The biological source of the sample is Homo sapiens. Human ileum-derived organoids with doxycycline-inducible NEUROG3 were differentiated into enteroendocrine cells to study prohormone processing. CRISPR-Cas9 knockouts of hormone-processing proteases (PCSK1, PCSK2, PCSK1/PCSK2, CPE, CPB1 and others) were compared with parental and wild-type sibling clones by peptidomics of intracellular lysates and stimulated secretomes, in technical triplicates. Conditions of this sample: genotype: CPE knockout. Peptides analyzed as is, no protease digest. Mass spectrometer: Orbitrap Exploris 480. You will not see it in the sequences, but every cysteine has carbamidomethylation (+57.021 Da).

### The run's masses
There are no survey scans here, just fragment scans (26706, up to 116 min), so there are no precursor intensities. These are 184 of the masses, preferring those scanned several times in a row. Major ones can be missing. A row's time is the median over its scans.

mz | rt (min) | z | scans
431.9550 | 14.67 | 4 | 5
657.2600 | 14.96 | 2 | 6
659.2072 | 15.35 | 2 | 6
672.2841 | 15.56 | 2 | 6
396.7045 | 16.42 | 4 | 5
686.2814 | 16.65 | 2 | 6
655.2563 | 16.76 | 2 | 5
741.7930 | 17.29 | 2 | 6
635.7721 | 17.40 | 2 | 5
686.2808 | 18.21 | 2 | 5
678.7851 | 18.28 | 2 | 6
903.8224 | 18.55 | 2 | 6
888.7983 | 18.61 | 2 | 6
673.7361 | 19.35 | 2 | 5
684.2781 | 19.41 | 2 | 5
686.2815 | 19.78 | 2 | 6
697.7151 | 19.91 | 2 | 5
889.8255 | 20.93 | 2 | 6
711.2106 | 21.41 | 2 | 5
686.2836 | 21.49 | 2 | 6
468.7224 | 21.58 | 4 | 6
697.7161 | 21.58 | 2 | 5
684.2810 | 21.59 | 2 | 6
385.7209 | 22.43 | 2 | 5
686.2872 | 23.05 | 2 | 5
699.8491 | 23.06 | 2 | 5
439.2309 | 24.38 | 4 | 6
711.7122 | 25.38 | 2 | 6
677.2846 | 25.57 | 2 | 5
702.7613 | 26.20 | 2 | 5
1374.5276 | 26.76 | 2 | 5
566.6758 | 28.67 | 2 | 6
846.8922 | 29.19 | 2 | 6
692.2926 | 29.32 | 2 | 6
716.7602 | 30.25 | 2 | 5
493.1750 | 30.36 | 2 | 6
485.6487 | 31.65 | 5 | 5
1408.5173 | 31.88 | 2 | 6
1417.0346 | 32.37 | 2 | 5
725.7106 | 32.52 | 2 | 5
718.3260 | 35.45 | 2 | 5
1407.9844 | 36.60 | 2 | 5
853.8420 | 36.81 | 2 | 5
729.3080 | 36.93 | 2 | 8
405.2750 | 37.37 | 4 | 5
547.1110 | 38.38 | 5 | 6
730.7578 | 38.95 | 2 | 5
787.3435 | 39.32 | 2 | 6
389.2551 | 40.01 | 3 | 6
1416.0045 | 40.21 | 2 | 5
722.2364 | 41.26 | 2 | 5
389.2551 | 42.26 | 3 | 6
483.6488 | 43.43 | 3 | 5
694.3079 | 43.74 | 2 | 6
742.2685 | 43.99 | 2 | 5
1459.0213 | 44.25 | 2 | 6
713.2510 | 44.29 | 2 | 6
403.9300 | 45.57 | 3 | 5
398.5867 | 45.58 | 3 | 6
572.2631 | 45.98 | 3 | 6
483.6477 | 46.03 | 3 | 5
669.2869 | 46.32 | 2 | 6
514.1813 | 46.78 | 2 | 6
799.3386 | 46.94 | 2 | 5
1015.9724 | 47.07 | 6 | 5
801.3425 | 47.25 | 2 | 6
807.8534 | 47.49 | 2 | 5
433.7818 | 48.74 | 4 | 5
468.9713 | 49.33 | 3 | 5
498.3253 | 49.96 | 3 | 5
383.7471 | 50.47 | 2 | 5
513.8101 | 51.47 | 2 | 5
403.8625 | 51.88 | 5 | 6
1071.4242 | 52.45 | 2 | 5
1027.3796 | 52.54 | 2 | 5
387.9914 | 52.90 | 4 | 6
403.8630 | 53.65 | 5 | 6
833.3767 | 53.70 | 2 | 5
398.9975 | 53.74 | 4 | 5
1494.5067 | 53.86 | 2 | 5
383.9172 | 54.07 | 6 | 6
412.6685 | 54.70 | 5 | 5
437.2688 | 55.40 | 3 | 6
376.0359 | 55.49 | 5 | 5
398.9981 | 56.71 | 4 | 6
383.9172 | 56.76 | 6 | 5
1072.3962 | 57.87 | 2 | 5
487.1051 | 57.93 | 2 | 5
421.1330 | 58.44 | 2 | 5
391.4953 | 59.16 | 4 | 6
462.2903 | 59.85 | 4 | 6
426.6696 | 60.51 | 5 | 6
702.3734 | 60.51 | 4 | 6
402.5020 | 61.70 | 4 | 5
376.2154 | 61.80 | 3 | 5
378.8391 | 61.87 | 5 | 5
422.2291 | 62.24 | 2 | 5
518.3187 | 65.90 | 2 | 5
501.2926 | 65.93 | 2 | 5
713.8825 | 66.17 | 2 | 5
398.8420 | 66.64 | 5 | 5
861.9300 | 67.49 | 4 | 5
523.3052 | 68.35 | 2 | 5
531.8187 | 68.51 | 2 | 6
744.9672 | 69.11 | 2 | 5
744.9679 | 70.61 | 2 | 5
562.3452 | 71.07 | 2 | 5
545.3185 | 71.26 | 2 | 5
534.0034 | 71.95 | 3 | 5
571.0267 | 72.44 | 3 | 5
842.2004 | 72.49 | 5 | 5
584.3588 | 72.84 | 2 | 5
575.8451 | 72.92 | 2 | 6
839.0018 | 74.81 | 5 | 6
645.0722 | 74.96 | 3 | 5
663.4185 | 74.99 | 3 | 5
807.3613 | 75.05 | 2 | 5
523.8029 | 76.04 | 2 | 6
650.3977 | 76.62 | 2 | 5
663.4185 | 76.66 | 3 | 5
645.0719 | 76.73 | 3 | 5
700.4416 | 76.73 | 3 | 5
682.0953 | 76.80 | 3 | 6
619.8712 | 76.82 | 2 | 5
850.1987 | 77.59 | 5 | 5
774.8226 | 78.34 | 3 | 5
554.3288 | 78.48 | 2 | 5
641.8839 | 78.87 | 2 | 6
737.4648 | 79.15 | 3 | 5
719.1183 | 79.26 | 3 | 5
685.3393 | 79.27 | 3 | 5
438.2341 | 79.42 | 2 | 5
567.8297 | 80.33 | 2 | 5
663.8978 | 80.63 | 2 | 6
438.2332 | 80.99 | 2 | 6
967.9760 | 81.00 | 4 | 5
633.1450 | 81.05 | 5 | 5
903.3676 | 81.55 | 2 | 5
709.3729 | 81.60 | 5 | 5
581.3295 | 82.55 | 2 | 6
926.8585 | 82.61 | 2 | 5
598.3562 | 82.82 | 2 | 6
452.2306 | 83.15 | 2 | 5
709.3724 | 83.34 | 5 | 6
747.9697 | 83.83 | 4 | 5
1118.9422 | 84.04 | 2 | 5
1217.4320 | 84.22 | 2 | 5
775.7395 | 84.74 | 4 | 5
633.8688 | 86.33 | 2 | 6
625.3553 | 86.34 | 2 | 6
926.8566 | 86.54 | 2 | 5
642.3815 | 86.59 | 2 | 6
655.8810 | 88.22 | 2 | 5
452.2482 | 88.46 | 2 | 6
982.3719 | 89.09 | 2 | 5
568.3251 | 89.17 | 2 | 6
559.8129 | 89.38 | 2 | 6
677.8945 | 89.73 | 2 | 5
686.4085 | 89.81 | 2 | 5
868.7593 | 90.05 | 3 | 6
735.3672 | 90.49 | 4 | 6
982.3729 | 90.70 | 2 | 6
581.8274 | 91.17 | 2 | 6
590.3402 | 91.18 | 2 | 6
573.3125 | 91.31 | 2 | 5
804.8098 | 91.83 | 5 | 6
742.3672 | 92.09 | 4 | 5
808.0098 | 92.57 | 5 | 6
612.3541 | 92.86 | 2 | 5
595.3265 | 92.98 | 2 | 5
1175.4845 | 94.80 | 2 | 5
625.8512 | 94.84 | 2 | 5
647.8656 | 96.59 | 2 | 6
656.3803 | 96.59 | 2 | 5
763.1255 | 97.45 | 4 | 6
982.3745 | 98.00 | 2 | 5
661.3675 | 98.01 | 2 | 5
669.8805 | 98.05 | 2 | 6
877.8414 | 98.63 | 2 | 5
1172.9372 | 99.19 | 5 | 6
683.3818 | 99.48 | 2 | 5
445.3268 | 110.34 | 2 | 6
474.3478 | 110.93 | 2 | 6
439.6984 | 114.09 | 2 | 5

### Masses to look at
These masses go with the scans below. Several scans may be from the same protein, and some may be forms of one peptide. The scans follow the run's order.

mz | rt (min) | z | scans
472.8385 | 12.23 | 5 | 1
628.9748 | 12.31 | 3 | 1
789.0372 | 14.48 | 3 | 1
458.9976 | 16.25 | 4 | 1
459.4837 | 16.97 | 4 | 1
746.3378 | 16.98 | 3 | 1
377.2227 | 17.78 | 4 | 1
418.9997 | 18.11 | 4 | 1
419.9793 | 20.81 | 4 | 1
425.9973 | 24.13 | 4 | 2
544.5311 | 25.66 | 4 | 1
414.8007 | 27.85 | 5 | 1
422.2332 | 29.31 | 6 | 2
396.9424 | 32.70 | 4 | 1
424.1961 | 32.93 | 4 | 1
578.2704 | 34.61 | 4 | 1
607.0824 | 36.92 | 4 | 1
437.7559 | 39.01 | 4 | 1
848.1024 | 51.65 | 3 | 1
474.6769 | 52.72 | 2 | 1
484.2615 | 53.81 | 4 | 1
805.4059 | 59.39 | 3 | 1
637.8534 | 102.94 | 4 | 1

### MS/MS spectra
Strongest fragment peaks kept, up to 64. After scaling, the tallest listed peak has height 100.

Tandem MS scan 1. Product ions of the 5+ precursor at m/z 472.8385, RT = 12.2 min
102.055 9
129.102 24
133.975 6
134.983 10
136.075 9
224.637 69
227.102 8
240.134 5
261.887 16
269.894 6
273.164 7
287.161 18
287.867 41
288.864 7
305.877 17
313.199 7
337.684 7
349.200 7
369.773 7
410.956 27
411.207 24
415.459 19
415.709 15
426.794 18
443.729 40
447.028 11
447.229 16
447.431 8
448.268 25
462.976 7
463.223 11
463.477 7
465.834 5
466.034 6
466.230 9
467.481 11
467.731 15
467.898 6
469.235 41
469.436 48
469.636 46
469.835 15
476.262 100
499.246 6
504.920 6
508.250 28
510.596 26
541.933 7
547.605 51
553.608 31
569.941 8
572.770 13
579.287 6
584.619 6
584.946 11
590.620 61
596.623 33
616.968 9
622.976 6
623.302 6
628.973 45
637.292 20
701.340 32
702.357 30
Interpretation: VRGYPEEKKEEEGSANRRPE - near certain, 99%
Annotation: 102.06 is Imm-E; 136.08 is Imm-Y; 227.10 is y2-H2O; 287.16 is b5^2; 313.20 is b3; 443.73 is y8^2; 448.27 is a4; 467.90 is y12^3; 469.24 is precursor-H2O^5; 469.44 is precursor-NH3^5; 469.64 is precursor-NH3^5 iso1; 469.84 is precursor-NH3^5 iso2; 476.26 is b4; 499.25 is y9-H2O^2; 508.25 is y9^2; 510.60 is y13^3; 553.61 is y14^3; 572.77 is y10^2; 596.62 is y15^3; 628.97 is y16^3; 637.29 is y11^2; 701.34 is y12^2; 702.36 is b6

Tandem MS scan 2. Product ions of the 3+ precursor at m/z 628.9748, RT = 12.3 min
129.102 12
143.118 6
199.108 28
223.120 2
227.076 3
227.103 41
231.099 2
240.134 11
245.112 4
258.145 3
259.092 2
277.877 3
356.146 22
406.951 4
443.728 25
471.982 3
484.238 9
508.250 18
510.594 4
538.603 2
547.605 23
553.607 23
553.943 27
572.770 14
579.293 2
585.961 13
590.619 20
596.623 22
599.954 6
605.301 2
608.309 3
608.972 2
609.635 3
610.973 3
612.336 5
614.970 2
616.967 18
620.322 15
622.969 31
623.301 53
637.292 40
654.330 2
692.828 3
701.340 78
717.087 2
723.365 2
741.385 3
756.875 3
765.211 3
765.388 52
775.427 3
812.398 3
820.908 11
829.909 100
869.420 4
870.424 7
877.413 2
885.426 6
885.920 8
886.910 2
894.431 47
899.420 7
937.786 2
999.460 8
Compared with scan 1, the neutral mass is about 475.25 Da lighter. Shared peaks include scan 1's y8^2, y9^2, y10^2, y11^2, y12^2, y13^3, y14^3 and y15^3. Moved by the same mass: scan 1's b6 to 227.10 (b2 here).
Interpretation: PEEKKEEEGSANRRPE - near certain, 99%
Annotation: 199.11 is a2; 227.10 is b2; 231.10 is internal-EE-CO; 240.13 is internal-EK-H2O; 245.11 is y2; 258.15 is internal-EK; 259.09 is internal-EE; 356.15 is b3; 443.73 is y8^2; 484.24 is b4; 508.25 is y9^2; 510.59 is y13^3; 553.61 is y14^3; 553.94 is y14^3 iso1; 572.77 is y10^2; 596.62 is y15^3; 612.34 is b5; 622.97 is precursor-H2O^3; 623.30 is precursor-NH3^3; 637.29 is y11^2; 654.33 is y5-NH3; 692.83 is y12-NH3^2; 701.34 is y12^2; 723.37 is b6-H2O; 741.39 is b6; 756.88 is y13-NH3^2; 765.39 is y13^2; 812.40 is y7-NH3; 820.91 is b14^2; 829.91 is y14^2; 870.42 is b7; 885.43 is y15-H2O^2; 885.92 is y15-NH3^2; 894.43 is y15^2; 999.46 is b8

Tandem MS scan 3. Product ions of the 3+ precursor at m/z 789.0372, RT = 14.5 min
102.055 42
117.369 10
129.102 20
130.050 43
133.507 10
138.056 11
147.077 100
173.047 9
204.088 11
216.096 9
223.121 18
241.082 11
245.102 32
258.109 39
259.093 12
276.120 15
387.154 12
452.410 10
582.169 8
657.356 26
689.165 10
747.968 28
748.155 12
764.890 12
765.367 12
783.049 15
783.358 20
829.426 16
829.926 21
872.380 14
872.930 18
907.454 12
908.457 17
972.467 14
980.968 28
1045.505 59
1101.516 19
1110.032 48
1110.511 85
Interpretation: KKLEKEEEEGISQESSEEEQ - very likely, 90%
Annotation: 102.06 is Imm-E; 129.10 is b2^2; 130.05 is y1-NH3; 147.08 is y1; 216.10 is internal-SQ; 258.11 is y2-H2O; 259.09 is y2-NH3; 276.12 is y2; 387.15 is y3-H2O; 657.36 is b11^2; 764.89 is b13^2; 783.36 is precursor-NH3^3; 829.43 is b14^2; 829.93 is b14^2 iso1; 872.93 is b15^2; 907.45 is b16-H2O^2; 972.47 is b17-NH3^2; 980.97 is b17^2; 1045.51 is b18^2; 1101.52 is b19-NH3^2; 1110.03 is b19^2

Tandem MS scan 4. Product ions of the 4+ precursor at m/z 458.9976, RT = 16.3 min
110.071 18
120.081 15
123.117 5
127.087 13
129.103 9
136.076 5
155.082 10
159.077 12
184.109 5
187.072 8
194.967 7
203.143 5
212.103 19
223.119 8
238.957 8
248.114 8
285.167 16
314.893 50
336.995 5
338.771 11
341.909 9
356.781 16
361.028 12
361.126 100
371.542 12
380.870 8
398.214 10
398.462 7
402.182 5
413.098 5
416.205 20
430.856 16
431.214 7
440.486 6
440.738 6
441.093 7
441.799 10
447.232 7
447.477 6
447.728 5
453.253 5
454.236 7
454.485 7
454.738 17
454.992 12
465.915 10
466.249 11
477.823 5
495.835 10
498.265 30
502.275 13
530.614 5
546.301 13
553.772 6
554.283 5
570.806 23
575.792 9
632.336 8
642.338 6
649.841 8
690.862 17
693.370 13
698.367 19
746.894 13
Interpretation: RQPAPPREAHFVRTNG - very likely, 90%
Annotation: 110.07 is Imm-H; 120.08 is Imm-F; 285.17 is b2; 380.87 is b10^3; 447.23 is y4; 453.25 is b4; 454.74 is precursor-NH3^4; 454.99 is precursor-NH3^4 iso1; 502.28 is b9^2; 546.30 is y5; 570.81 is b10^2; 642.34 is y11^2; 690.86 is y12^2; 693.37 is y6

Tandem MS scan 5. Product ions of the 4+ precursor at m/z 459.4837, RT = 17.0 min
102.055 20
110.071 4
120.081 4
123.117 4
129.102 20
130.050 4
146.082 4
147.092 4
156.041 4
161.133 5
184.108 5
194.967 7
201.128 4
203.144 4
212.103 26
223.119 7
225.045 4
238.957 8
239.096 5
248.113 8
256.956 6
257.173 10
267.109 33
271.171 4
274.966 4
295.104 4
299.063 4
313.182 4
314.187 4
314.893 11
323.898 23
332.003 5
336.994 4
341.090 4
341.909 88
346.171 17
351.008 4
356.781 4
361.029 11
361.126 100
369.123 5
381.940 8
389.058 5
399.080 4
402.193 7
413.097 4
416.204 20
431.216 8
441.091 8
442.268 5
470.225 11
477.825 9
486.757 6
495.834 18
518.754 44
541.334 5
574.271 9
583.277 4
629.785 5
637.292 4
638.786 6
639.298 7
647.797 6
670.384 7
Interpretation: LKEAVEEPSSKDVM(ox)EK - very likely, 90%
Annotation: 102.06 is Imm-E; 129.10 is y1-H2O; 212.10 is y3^2; 271.17 is b5^2; 346.17 is y9^3; 431.22 is y15^4; 442.27 is b4; 470.23 is y8^2; 486.76 is y9-CH4SO^2; 518.75 is y9^2; 541.33 is b5; 574.27 is y10-H2O^2; 583.28 is y10^2; 637.29 is y5; 638.79 is y11-H2O^2; 647.80 is y11^2; 670.38 is b6

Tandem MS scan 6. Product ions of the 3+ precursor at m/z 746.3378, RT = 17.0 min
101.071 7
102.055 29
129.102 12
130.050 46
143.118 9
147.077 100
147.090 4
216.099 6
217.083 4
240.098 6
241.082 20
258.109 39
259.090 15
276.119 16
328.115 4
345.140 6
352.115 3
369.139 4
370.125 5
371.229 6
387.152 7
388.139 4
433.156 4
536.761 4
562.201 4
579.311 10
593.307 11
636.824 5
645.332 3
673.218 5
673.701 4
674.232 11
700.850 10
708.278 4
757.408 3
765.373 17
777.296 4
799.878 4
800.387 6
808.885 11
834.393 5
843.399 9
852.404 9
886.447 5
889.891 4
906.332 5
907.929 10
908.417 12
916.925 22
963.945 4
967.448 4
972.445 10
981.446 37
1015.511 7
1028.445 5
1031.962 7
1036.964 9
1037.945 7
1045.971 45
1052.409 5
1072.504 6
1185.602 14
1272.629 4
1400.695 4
Relative to scan 3, this peptide measures about 128.10 Da lighter. Recurring here: scan 3's y1 and y2. Moved by the same mass, divided by the ion's charge: that scan's b11^2 to 593.31 (b10^2 here), b13^2 to 700.85 (b12^2 here), b14^2 to 765.37 (b13^2 here), b15^2 to 808.89 (b14^2 here), b17^2 to 916.93 (b16^2 here).
Interpretation: KLEKEEEEGISQESSEEEQ - near certain, 99%
Annotation: 101.07 is Imm-Q; 102.06 is Imm-E; 130.05 is y1-NH3; 147.08 is y1; 216.10 is internal-SQ; 217.08 is internal-ES; 258.11 is y2-H2O; 259.09 is y2-NH3; 276.12 is y2; 345.14 is internal-SQE; 371.23 is b3; 387.15 is y3-H2O; 388.14 is y3-NH3; 433.16 is internal-ESSE; 536.76 is b9^2; 593.31 is b10^2; 636.82 is b11^2; 700.85 is b12^2; 708.28 is y6; 757.41 is b6; 765.37 is b13^2; 799.88 is b14-H2O^2; 800.39 is b14-NH3^2; 808.89 is b14^2; 843.40 is b15-H2O^2; 852.40 is b15^2; 886.45 is b7; 907.93 is b16-H2O^2; 908.42 is b16-NH3^2; 916.93 is b16^2; 972.45 is b17-H2O^2; 981.45 is b17^2; 1015.51 is b8; 1036.96 is b18-H2O^2; 1045.97 is b18^2; 1052.41 is y9; 1072.50 is b9; 1185.60 is b10; 1272.63 is b11; 1400.70 is b12

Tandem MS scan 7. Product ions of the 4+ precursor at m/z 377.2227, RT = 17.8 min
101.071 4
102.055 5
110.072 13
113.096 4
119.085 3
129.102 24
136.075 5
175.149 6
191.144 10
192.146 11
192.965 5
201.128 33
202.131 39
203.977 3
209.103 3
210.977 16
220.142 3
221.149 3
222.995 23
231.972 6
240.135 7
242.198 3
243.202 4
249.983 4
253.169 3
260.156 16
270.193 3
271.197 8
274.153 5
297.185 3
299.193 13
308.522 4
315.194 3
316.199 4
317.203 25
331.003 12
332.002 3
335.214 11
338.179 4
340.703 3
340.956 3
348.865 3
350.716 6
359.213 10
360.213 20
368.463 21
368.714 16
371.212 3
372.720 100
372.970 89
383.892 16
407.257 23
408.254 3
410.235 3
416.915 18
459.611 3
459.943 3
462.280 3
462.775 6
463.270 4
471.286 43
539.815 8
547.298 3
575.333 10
Interpretation: EKVAHQLQALRRG - very likely, 95%
Annotation: 101.07 is Imm-Q; 102.06 is a1; 110.07 is Imm-H; 209.10 is internal-AH; 240.14 is b2-H2O; 242.20 is internal-LR-CO; 270.19 is internal-LR; 274.15 is b5-H2O^2; 338.18 is b6-H2O^2; 350.72 is y6^2; 360.21 is y9^3; 371.21 is y3-NH3; 372.72 is precursor-H2O^4; 372.97 is precursor-H2O^4 iso1; 383.89 is y10^3; 407.26 is y7^2; 416.92 is y11^3; 459.61 is y12^3; 459.94 is y12^3 iso1; 462.78 is y8-NH3^2; 471.29 is y8^2; 539.82 is y9^2; 547.30 is b5-H2O; 575.33 is y10^2

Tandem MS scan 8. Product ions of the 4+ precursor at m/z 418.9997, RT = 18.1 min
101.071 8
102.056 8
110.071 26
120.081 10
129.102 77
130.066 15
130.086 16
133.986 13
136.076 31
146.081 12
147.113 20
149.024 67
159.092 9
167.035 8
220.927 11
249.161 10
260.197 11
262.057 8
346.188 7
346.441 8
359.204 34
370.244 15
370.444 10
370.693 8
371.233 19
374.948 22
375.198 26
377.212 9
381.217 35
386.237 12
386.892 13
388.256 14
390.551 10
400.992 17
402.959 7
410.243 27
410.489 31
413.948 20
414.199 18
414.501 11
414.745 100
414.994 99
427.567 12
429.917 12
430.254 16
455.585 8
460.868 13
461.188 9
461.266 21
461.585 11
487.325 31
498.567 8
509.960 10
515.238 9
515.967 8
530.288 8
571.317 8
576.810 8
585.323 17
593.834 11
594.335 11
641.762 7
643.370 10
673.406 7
Interpretation: KKEAKEKGTWVQLK - near certain, 99%
Annotation: 101.07 is Imm-Q; 102.06 is Imm-E; 129.10 is b2^2; 130.09 is y1-NH3; 147.11 is y1; 159.09 is Imm-W; 260.20 is y2; 370.24 is y3-H2O; 371.23 is y3-NH3; 386.24 is b3; 388.26 is y3; 414.50 is precursor-H2O^4; 414.75 is precursor-NH3^4; 414.99 is precursor-NH3^4 iso1; 429.92 is y11^3; 430.25 is y11^3 iso1; 487.33 is y4; 585.32 is b10-NH3^2; 593.83 is b10^2; 594.34 is b10^2 iso1; 643.37 is b11^2; 673.41 is y5

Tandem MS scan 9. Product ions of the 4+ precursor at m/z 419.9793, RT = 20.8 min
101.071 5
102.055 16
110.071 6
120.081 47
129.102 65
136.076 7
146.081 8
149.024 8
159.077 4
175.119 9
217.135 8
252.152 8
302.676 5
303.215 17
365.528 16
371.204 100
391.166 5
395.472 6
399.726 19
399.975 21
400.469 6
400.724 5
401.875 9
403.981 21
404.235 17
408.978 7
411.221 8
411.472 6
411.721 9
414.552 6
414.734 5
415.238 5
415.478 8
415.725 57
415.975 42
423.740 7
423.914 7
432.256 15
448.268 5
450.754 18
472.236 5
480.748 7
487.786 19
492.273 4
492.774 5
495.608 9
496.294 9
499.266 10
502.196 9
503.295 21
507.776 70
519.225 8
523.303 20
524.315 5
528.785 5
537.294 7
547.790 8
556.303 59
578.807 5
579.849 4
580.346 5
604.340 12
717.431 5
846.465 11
Interpretation: KM(ox)DQLAKELTAEKR - very likely, 90%
Annotation: 101.07 is Imm-Q; 102.06 is Imm-E; 175.12 is y1; 252.15 is y4^2; 302.68 is y5^2; 303.22 is y2; 391.17 is b3; 403.98 is precursor-CH4SO^4; 404.24 is precursor-CH4SO^4 iso1; 414.73 is y7-H2O^2; 415.24 is y3-NH3; 415.48 is precursor-H2O^4; 415.73 is precursor-NH3^4; 415.98 is precursor-NH3^4 iso1; 423.74 is y7^2; 432.26 is y3; 472.24 is b8-NH3^2; 480.75 is b8^2; 487.79 is y8^2; 502.20 is b4-NH3; 503.30 is y4; 519.23 is b4; 523.30 is y9^2; 537.29 is b9^2; 578.81 is b10-H2O^2; 579.85 is y10^2; 580.35 is y10^2 iso1; 604.34 is y5; 717.43 is y6; 846.47 is y7

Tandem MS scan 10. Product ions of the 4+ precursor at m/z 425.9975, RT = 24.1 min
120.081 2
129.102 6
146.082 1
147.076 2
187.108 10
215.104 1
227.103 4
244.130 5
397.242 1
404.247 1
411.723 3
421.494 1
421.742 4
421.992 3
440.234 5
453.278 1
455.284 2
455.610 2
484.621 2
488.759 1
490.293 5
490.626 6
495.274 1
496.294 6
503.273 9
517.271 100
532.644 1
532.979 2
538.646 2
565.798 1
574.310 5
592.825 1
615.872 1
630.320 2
Interpretation: ARAYGFRGPGPQLRR-(amid) - very likely, 90%
Annotation: 120.08 is Imm-F; 411.72 is b7^2; 421.49 is precursor-H2O^4; 421.74 is precursor-NH3^4; 421.99 is precursor-NH3^4 iso1; 440.23 is b8^2; 488.76 is b9^2; 517.27 is b10^2; 565.80 is b11^2

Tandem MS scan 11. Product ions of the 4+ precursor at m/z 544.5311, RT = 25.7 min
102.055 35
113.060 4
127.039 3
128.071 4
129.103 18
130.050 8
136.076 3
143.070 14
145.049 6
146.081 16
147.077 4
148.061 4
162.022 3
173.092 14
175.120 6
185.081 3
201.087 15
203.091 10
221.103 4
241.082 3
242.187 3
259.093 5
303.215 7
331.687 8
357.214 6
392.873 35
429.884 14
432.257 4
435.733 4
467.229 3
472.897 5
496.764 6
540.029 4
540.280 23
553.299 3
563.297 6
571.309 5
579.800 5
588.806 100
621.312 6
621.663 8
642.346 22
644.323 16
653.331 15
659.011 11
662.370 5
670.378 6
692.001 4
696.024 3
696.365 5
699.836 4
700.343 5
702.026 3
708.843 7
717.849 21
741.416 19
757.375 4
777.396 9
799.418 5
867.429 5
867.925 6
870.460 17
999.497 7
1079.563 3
Interpretation: AELKEAVEEPSSKDVMEKR - near certain, 99%
Annotation: 102.06 is Imm-E; 173.09 is a2; 175.12 is y1; 201.09 is b2; 241.08 is internal-EE-H2O; 242.19 is internal-LK; 259.09 is internal-EE; 303.22 is y2; 331.69 is y5^2; 392.87 is y10^3; 432.26 is y3; 435.73 is b8^2; 496.76 is y8^2; 540.03 is precursor-H2O^4; 540.28 is y9^2; 553.30 is b5-H2O; 563.30 is y4; 571.31 is b5; 579.80 is y10-H2O^2; 588.81 is y10^2; 621.31 is y16^3; 642.35 is b6; 644.32 is y11-H2O^2; 653.33 is y11^2; 659.01 is y17^3; 662.37 is y5; 702.03 is y18^3; 708.84 is y12-H2O^2; 717.85 is y12^2; 741.42 is b7; 757.38 is b14^2; 777.40 is y6; 867.43 is y15^2; 867.93 is y15^2 iso1; 870.46 is b8; 999.50 is b9; 1079.56 is y9

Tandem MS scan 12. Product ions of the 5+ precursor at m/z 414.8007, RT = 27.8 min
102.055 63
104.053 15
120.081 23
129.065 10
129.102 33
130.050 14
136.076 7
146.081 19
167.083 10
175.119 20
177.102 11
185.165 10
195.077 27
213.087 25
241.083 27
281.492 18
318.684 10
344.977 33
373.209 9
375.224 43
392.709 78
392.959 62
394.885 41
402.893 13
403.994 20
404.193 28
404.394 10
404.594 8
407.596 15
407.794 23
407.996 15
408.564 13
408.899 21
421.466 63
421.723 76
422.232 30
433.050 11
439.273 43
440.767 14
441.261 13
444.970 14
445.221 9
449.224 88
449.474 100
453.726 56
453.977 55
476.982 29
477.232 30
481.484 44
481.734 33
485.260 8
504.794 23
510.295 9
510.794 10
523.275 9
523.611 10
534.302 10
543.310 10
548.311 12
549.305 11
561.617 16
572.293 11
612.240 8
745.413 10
Interpretation: EEEDNRDSSMKLSFRAR - near certain, 99%
Annotation: 102.06 is a1; 104.05 is Imm-M; 120.08 is Imm-F; 175.12 is y1; 241.08 is b2-H2O; 318.68 is y5^2; 375.22 is y6^2; 394.89 is y10^3; 439.27 is y7^2; 485.26 is y12^3; 504.79 is y8^2; 523.28 is y13^3; 523.61 is y13^3 iso1; 548.31 is y9^2; 561.62 is y14^3

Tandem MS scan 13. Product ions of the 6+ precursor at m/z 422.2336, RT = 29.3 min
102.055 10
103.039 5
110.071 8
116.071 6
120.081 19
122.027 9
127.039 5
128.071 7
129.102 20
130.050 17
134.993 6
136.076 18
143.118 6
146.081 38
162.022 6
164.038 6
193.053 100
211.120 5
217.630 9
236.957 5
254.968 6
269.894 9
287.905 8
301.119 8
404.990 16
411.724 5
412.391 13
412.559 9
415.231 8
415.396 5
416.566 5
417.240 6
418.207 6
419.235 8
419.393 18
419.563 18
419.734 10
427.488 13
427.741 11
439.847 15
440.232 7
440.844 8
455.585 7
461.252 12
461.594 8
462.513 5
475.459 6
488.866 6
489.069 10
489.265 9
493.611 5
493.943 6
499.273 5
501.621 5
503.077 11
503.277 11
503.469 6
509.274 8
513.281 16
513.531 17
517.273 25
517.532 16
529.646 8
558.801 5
Compared with scan 10, the neutral mass is about 827.40 Da heavier. The peaks in common include scan 10's b7^2, b8^2 and b10^2.
Interpretation: ARAYGFRGPGPQLRRGWRPSSR - toss-up, 60%
Annotation: 120.08 is Imm-F; 136.08 is Imm-Y; 211.12 is b2-NH3; 411.72 is b7^2; 419.24 is precursor-H2O^6; 419.39 is precursor-NH3^6; 419.56 is precursor-NH3^6 iso1; 419.73 is precursor-NH3^6 iso2; 440.23 is b8^2; 517.27 is b10^2

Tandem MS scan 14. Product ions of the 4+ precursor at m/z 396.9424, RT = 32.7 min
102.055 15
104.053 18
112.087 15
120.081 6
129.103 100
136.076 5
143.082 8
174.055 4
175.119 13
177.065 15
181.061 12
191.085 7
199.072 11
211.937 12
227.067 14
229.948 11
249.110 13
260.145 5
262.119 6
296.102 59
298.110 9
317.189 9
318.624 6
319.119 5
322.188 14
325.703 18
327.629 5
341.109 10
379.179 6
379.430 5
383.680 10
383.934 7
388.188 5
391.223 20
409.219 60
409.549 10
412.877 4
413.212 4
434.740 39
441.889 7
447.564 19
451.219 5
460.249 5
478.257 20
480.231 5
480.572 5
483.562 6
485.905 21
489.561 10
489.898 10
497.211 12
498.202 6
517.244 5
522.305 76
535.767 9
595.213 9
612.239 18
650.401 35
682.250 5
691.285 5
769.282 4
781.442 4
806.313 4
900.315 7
Interpretation: EDNRDSSMKLSFR - near certain, 99%
Annotation: 102.06 is a1; 104.05 is Imm-M; 112.09 is Imm-R-NH3; 120.08 is Imm-F; 175.12 is y1; 227.07 is b2-H2O; 249.11 is b4-H2O^2; 260.15 is internal-MK; 317.19 is y5-NH3^2; 322.19 is y2; 325.70 is y5^2; 341.11 is b3-H2O; 391.22 is y6^2; 409.22 is y3; 409.55 is y10^3; 434.74 is y7^2; 447.56 is y11^3; 478.26 is y8^2; 485.91 is y12^3; 497.21 is b4-H2O; 522.31 is y4; 535.77 is y9^2; 612.24 is b5-H2O; 650.40 is y5; 781.44 is y6

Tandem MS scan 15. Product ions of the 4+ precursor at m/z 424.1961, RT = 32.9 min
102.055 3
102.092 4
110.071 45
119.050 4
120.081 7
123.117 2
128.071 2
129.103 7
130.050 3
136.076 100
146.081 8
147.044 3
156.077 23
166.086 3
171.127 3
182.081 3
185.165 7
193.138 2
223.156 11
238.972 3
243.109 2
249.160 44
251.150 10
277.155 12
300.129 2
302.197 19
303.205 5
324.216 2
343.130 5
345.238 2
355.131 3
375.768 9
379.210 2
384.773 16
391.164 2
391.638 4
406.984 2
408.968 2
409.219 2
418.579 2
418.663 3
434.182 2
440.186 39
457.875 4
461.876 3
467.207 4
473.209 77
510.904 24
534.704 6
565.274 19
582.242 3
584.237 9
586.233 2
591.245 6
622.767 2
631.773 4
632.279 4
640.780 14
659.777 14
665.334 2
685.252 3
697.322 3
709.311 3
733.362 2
Interpretation: no confident match

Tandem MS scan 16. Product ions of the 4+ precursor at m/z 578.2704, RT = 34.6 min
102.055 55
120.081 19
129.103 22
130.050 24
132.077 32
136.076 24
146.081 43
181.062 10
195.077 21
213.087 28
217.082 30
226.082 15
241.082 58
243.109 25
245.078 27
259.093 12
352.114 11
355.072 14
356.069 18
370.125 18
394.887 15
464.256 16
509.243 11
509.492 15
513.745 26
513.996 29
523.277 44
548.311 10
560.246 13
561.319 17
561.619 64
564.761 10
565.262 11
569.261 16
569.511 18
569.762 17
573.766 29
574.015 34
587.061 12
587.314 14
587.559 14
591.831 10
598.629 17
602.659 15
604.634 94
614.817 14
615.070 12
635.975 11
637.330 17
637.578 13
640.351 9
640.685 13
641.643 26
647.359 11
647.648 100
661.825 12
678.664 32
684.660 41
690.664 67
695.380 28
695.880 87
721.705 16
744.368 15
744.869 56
Against scan 12, the neutral mass is about 240.09 Da heavier. The peaks in common include that scan's y9^2, y10^3, y13^3 and y14^3.
Interpretation: (pyro)-QEEEEDNRDSSMKLSFRAR - very likely, 90%
Annotation: 102.06 is Imm-E; 120.08 is Imm-F; 213.09 is a2; 241.08 is b2; 352.11 is b3-H2O; 370.13 is b3; 394.89 is y10^3; 523.28 is y13^3; 548.31 is y9^2; 561.62 is y14^3; 573.77 is precursor-H2O^4; 574.02 is precursor-NH3^4; 591.83 is y10^2; 604.63 is y15^3; 647.65 is y16^3; 690.66 is y17^3

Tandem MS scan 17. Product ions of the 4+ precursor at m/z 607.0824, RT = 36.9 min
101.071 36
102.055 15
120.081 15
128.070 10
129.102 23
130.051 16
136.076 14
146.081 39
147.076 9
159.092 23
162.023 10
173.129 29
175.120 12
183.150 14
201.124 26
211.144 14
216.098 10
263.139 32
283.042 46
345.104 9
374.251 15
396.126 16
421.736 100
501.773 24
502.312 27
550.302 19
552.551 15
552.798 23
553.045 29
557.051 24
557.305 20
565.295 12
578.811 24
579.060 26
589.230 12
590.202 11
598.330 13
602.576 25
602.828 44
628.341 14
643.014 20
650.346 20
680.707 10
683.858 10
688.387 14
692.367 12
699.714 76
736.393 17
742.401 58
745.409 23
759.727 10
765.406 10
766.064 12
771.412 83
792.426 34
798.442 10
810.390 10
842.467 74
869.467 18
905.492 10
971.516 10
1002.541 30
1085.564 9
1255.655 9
Interpretation: LSQGLVDREKGLSAEPGWQAKR - near certain, 99%
Annotation: 101.07 is Imm-Q; 102.06 is Imm-E; 159.09 is Imm-W; 173.13 is a2; 175.12 is y1; 201.12 is b2; 216.10 is internal-SQ; 374.25 is y3; 421.74 is y7^2; 502.31 is y4; 557.05 is y20^4; 557.31 is y20^4 iso1; 565.30 is y10^2; 578.81 is y21^4; 579.06 is y21^4 iso1; 602.58 is precursor-H2O^4; 602.83 is precursor-NH3^4; 643.01 is y17^3; 650.35 is y12^2; 680.71 is y18^3; 688.39 is y5; 699.71 is y19^3; 742.40 is y20^3; 745.41 is y6; 771.41 is y21^3; 792.43 is b15^2; 842.47 is y7; 971.52 is y8

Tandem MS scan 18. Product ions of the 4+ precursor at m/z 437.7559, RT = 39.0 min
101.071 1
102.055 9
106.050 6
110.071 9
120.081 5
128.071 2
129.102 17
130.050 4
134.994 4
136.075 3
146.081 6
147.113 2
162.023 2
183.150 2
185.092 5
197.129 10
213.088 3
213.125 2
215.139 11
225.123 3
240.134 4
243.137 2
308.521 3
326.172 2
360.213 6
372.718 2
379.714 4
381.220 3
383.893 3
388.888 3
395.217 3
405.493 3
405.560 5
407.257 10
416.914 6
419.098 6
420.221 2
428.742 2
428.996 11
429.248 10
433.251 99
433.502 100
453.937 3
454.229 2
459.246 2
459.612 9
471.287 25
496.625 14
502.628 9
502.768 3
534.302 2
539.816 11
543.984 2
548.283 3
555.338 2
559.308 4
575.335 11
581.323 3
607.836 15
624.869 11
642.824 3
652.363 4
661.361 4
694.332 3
Relative to scan 7, the neutral mass is about 242.13 Da heavier. The peaks in common include scan 7's y7^2, y8^2, y9^2, y9^3, y10^2, y10^3, y11^3 and y12^3.
Interpretation: ELEKVAHQLQALRRG - very likely, 95%
Annotation: 101.07 is Imm-Q; 102.06 is a1; 110.07 is Imm-H; 215.14 is a2; 225.12 is b2-H2O; 243.14 is b2; 360.21 is y9^3; 383.89 is y10^3; 395.22 is b7-H2O^2; 405.49 is y14^4; 407.26 is y7^2; 416.91 is y11^3; 433.25 is precursor-H2O^4; 433.50 is precursor-NH3^4; 459.25 is b8-H2O^2; 459.61 is y12^3; 471.29 is y8^2; 502.63 is y13^3; 539.82 is y9^2; 555.34 is y5-NH3; 575.34 is y10^2; 624.87 is y11^2; 652.36 is b6-H2O

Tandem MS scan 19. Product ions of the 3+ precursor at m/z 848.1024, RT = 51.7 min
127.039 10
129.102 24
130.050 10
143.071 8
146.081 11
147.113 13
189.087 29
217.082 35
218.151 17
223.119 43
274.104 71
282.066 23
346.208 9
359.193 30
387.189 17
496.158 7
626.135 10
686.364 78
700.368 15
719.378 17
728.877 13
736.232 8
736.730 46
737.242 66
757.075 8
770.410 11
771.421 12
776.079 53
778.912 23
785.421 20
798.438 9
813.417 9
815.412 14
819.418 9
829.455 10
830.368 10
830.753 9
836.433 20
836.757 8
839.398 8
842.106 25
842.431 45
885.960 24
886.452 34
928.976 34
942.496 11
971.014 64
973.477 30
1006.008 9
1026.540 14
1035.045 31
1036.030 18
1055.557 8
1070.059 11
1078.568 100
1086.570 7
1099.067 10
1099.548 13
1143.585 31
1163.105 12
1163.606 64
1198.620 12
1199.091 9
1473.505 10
Interpretation: SEGLSQGLVDREKGLSAEPGWQAK - near certain, 99%
Annotation: 129.10 is y1-H2O; 147.11 is y1; 189.09 is a2; 217.08 is b2; 218.15 is y2; 274.10 is b3; 346.21 is y3; 359.19 is a4; 387.19 is b4; 686.36 is y6; 700.37 is b13^2; 728.88 is b14^2; 757.08 is y21^3; 770.41 is y14-NH3^2; 776.08 is y22^3; 778.91 is y14^2; 785.42 is b15^2; 815.41 is y7; 836.43 is y15^2; 842.11 is precursor-H2O^3; 842.43 is precursor-NH3^3; 885.96 is y16^2; 886.45 is y8; 928.98 is b18^2; 942.50 is y17^2; 971.01 is y18^2; 973.48 is y9; 1006.01 is b20^2; 1026.54 is y19-NH3^2; 1035.05 is y19^2; 1070.06 is y20-NH3^2; 1078.57 is y20^2; 1086.57 is y10; 1099.07 is b21^2; 1143.59 is y11; 1163.61 is y22^2

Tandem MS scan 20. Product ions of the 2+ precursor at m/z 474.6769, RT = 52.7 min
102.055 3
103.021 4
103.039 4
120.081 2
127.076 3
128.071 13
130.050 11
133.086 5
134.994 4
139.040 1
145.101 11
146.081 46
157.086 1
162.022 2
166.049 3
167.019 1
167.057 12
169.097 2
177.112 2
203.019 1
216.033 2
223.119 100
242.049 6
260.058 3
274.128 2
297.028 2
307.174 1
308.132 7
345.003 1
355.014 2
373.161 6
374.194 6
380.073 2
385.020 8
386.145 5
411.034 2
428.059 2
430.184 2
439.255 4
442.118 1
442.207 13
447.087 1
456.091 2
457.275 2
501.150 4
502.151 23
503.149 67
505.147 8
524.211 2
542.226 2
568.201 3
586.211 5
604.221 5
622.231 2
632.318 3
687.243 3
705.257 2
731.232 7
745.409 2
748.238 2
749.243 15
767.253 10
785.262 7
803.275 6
Interpretation: unassigned

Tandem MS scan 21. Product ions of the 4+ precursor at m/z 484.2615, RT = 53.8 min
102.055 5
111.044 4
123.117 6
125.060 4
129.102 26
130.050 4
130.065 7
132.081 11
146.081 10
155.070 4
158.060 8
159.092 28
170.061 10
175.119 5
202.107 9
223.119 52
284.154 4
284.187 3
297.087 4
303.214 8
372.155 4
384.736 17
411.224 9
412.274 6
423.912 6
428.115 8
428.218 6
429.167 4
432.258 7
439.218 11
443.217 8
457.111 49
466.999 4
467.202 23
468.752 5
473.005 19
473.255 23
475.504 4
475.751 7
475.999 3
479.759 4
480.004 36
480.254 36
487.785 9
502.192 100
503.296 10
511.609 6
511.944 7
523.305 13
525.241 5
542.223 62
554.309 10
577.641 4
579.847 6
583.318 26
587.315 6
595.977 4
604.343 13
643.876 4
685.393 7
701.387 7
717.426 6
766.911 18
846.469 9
Compared with scan 9, this peptide measures about 257.13 Da heavier. Shared peaks include that scan's y3, y4, y5, y6, y7, y8^2, y9^2 and y10^2.
Interpretation: WSKMDQLAKELTAEKR - near certain, 99%
Annotation: 102.06 is Imm-E; 159.09 is Imm-W; 175.12 is y1; 303.21 is y2; 428.22 is internal-DQLA; 432.26 is y3; 479.76 is precursor-H2O^4; 480.00 is precursor-NH3^4; 480.25 is precursor-NH3^4 iso1; 487.79 is y8^2; 503.30 is y4; 511.61 is y13^3; 511.94 is y13^3 iso1; 523.31 is y9^2; 554.31 is y14^3; 579.85 is y10^2; 583.32 is y15^3; 604.34 is y5; 643.88 is y11^2; 701.39 is y12^2; 717.43 is y6; 766.91 is y13^2; 846.47 is y7

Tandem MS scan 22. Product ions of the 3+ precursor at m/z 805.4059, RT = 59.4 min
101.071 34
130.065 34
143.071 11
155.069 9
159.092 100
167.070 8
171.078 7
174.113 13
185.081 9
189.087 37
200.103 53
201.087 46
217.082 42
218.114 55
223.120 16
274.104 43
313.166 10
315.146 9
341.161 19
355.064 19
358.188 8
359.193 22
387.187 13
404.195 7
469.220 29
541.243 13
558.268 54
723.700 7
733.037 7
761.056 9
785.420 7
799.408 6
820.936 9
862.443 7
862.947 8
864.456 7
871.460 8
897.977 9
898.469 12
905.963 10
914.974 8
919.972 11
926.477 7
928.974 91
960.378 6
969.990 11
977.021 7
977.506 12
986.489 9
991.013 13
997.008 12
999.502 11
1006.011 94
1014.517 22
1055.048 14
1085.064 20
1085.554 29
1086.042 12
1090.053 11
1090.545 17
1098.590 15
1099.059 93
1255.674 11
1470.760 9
Compared with scan 19, this peptide measures about 128.09 Da lighter. The peaks in common include scan 19's b2, b3, b4, b15^2, b18^2, b20^2 and b21^2. Shifted by that mass, divided by the ion's charge: scan 19's y3 to 218.11 (y2 here), y6 to 558.27 (y5 here), y20^2 to 1014.52 (y19^2 here).
Interpretation: SEGLSQGLVDREKGLSAEPGWQA - near certain, 99%
Annotation: 101.07 is Imm-Q; 159.09 is Imm-W; 189.09 is a2; 200.10 is y2-H2O; 201.09 is y2-NH3; 217.08 is b2; 218.11 is y2; 274.10 is b3; 315.15 is internal-WQ; 341.16 is internal-PGW; 359.19 is a4; 387.19 is b4; 404.20 is y3; 469.22 is internal-PGWQ; 541.24 is y5-NH3; 558.27 is y5; 785.42 is b15^2; 799.41 is precursor-H2O^3; 864.46 is b17^2; 871.46 is b9; 897.98 is y17-H2O^2; 898.47 is y17-NH3^2; 919.97 is b18-H2O^2; 928.97 is b18^2; 977.51 is b19^2; 986.49 is b10; 997.01 is b20-H2O^2; 1006.01 is b20^2; 1014.52 is y19^2; 1090.05 is b21-H2O^2; 1090.55 is b21-NH3^2; 1099.06 is b21^2

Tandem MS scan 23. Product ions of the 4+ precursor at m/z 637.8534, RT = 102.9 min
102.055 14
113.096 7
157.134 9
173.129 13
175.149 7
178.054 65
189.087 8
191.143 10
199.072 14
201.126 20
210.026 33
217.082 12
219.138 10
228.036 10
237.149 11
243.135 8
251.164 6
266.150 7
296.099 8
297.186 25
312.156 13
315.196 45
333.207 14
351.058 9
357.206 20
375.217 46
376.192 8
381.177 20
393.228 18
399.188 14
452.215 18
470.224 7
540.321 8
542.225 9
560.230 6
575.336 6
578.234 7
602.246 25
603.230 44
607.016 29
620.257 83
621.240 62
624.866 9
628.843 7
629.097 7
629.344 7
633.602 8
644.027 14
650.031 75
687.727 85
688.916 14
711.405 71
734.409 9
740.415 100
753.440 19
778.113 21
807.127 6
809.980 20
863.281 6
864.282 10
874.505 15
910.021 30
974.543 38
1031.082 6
Interpretation: ESLSAIEAELEKVAHQLQALRRG - near certain, 99%
Annotation: 102.06 is a1; 189.09 is a2; 199.07 is b2-H2O; 217.08 is b2; 243.14 is internal-IE; 251.16 is y4^2; 312.16 is b3-H2O; 399.19 is b4-H2O; 470.22 is b5-H2O; 540.32 is y14^3; 575.34 is y10^2; 607.02 is y16^3; 624.87 is y11^2; 633.60 is precursor-NH3^4; 650.03 is y17^3; 687.73 is y18^3; 688.92 is y12^2; 711.41 is y19^3; 740.42 is y20^3; 753.44 is y13^2; 778.11 is y21^3; 807.13 is y22^3; 809.98 is y14^2; 874.51 is y15^2; 910.02 is y16^2; 974.54 is y17^2; 1031.08 is y18^2

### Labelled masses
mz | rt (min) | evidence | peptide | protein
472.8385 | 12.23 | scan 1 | VRGYPEEKKEEEGSANRRPE | CHGA
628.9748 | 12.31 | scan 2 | PEEKKEEEGSANRRPE | CHGA
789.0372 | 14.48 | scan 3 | KKLEKEEEEGISQESSEEEQ | HMGA1
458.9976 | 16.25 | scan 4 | RQPAPPREAHFVRTNG | RPL21
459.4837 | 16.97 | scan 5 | LKEAVEEPSSKDVM(ox)EK | CHGA
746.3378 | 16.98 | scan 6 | KLEKEEEEGISQESSEEEQ | HMGA1
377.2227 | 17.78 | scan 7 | EKVAHQLQALRRG | CHGA
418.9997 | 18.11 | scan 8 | KKEAKEKGTWVQLK | RPL21
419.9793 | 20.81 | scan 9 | KM(ox)DQLAKELTAEKR | CHGA
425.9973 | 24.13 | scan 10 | ARAYGFRGPGPQLRR-(amid) | CHGA
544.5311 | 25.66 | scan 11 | AELKEAVEEPSSKDVMEKR | CHGA
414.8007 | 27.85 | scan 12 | EEEDNRDSSMKLSFRAR | CHGA
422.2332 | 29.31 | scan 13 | ARAYGFRGPGPQLRRGWRPSSR (uncertain) | CHGA, if the peptide is right
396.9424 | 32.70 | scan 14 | EDNRDSSMKLSFR | CHGA
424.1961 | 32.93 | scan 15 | no label | -
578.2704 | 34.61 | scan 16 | (pyro)-QEEEEDNRDSSMKLSFRAR | CHGA
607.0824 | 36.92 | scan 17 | LSQGLVDREKGLSAEPGWQAKR | CHGA
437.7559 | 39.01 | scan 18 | ELEKVAHQLQALRRG | CHGA
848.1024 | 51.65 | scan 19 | SEGLSQGLVDREKGLSAEPGWQAK | CHGA
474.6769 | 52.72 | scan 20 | no label | -
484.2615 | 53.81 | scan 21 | WSKMDQLAKELTAEKR | CHGA
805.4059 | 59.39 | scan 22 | SEGLSQGLVDREKGLSAEPGWQA | CHGA
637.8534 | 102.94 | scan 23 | ESLSAIEAELEKVAHQLQALRRG | CHGA

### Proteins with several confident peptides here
- Scans 1, 2, 5, 7, 9, 10, 11, 12, 14, 16, 17, 18, 19, 21, 22 and 23: 16 peptides of Chromogranin-A (CHGA, P10645). These scans cover residues 115-133, 203-227, 342-357, 361-392, 411-430 and 435-457 of its 457 residues. Scan 13 may belong here too.
- Scans 3 and 6: 2 peptides of High mobility group protein HMG-I/HMG-Y (HMGA1, P17096). These scans cover residues 88-107 of its 107 residues.
- Scans 4 and 8: 2 peptides of Large ribosomal subunit protein eL21 (RPL21, P46778). These scans cover residues 116-145 of its 160 residues.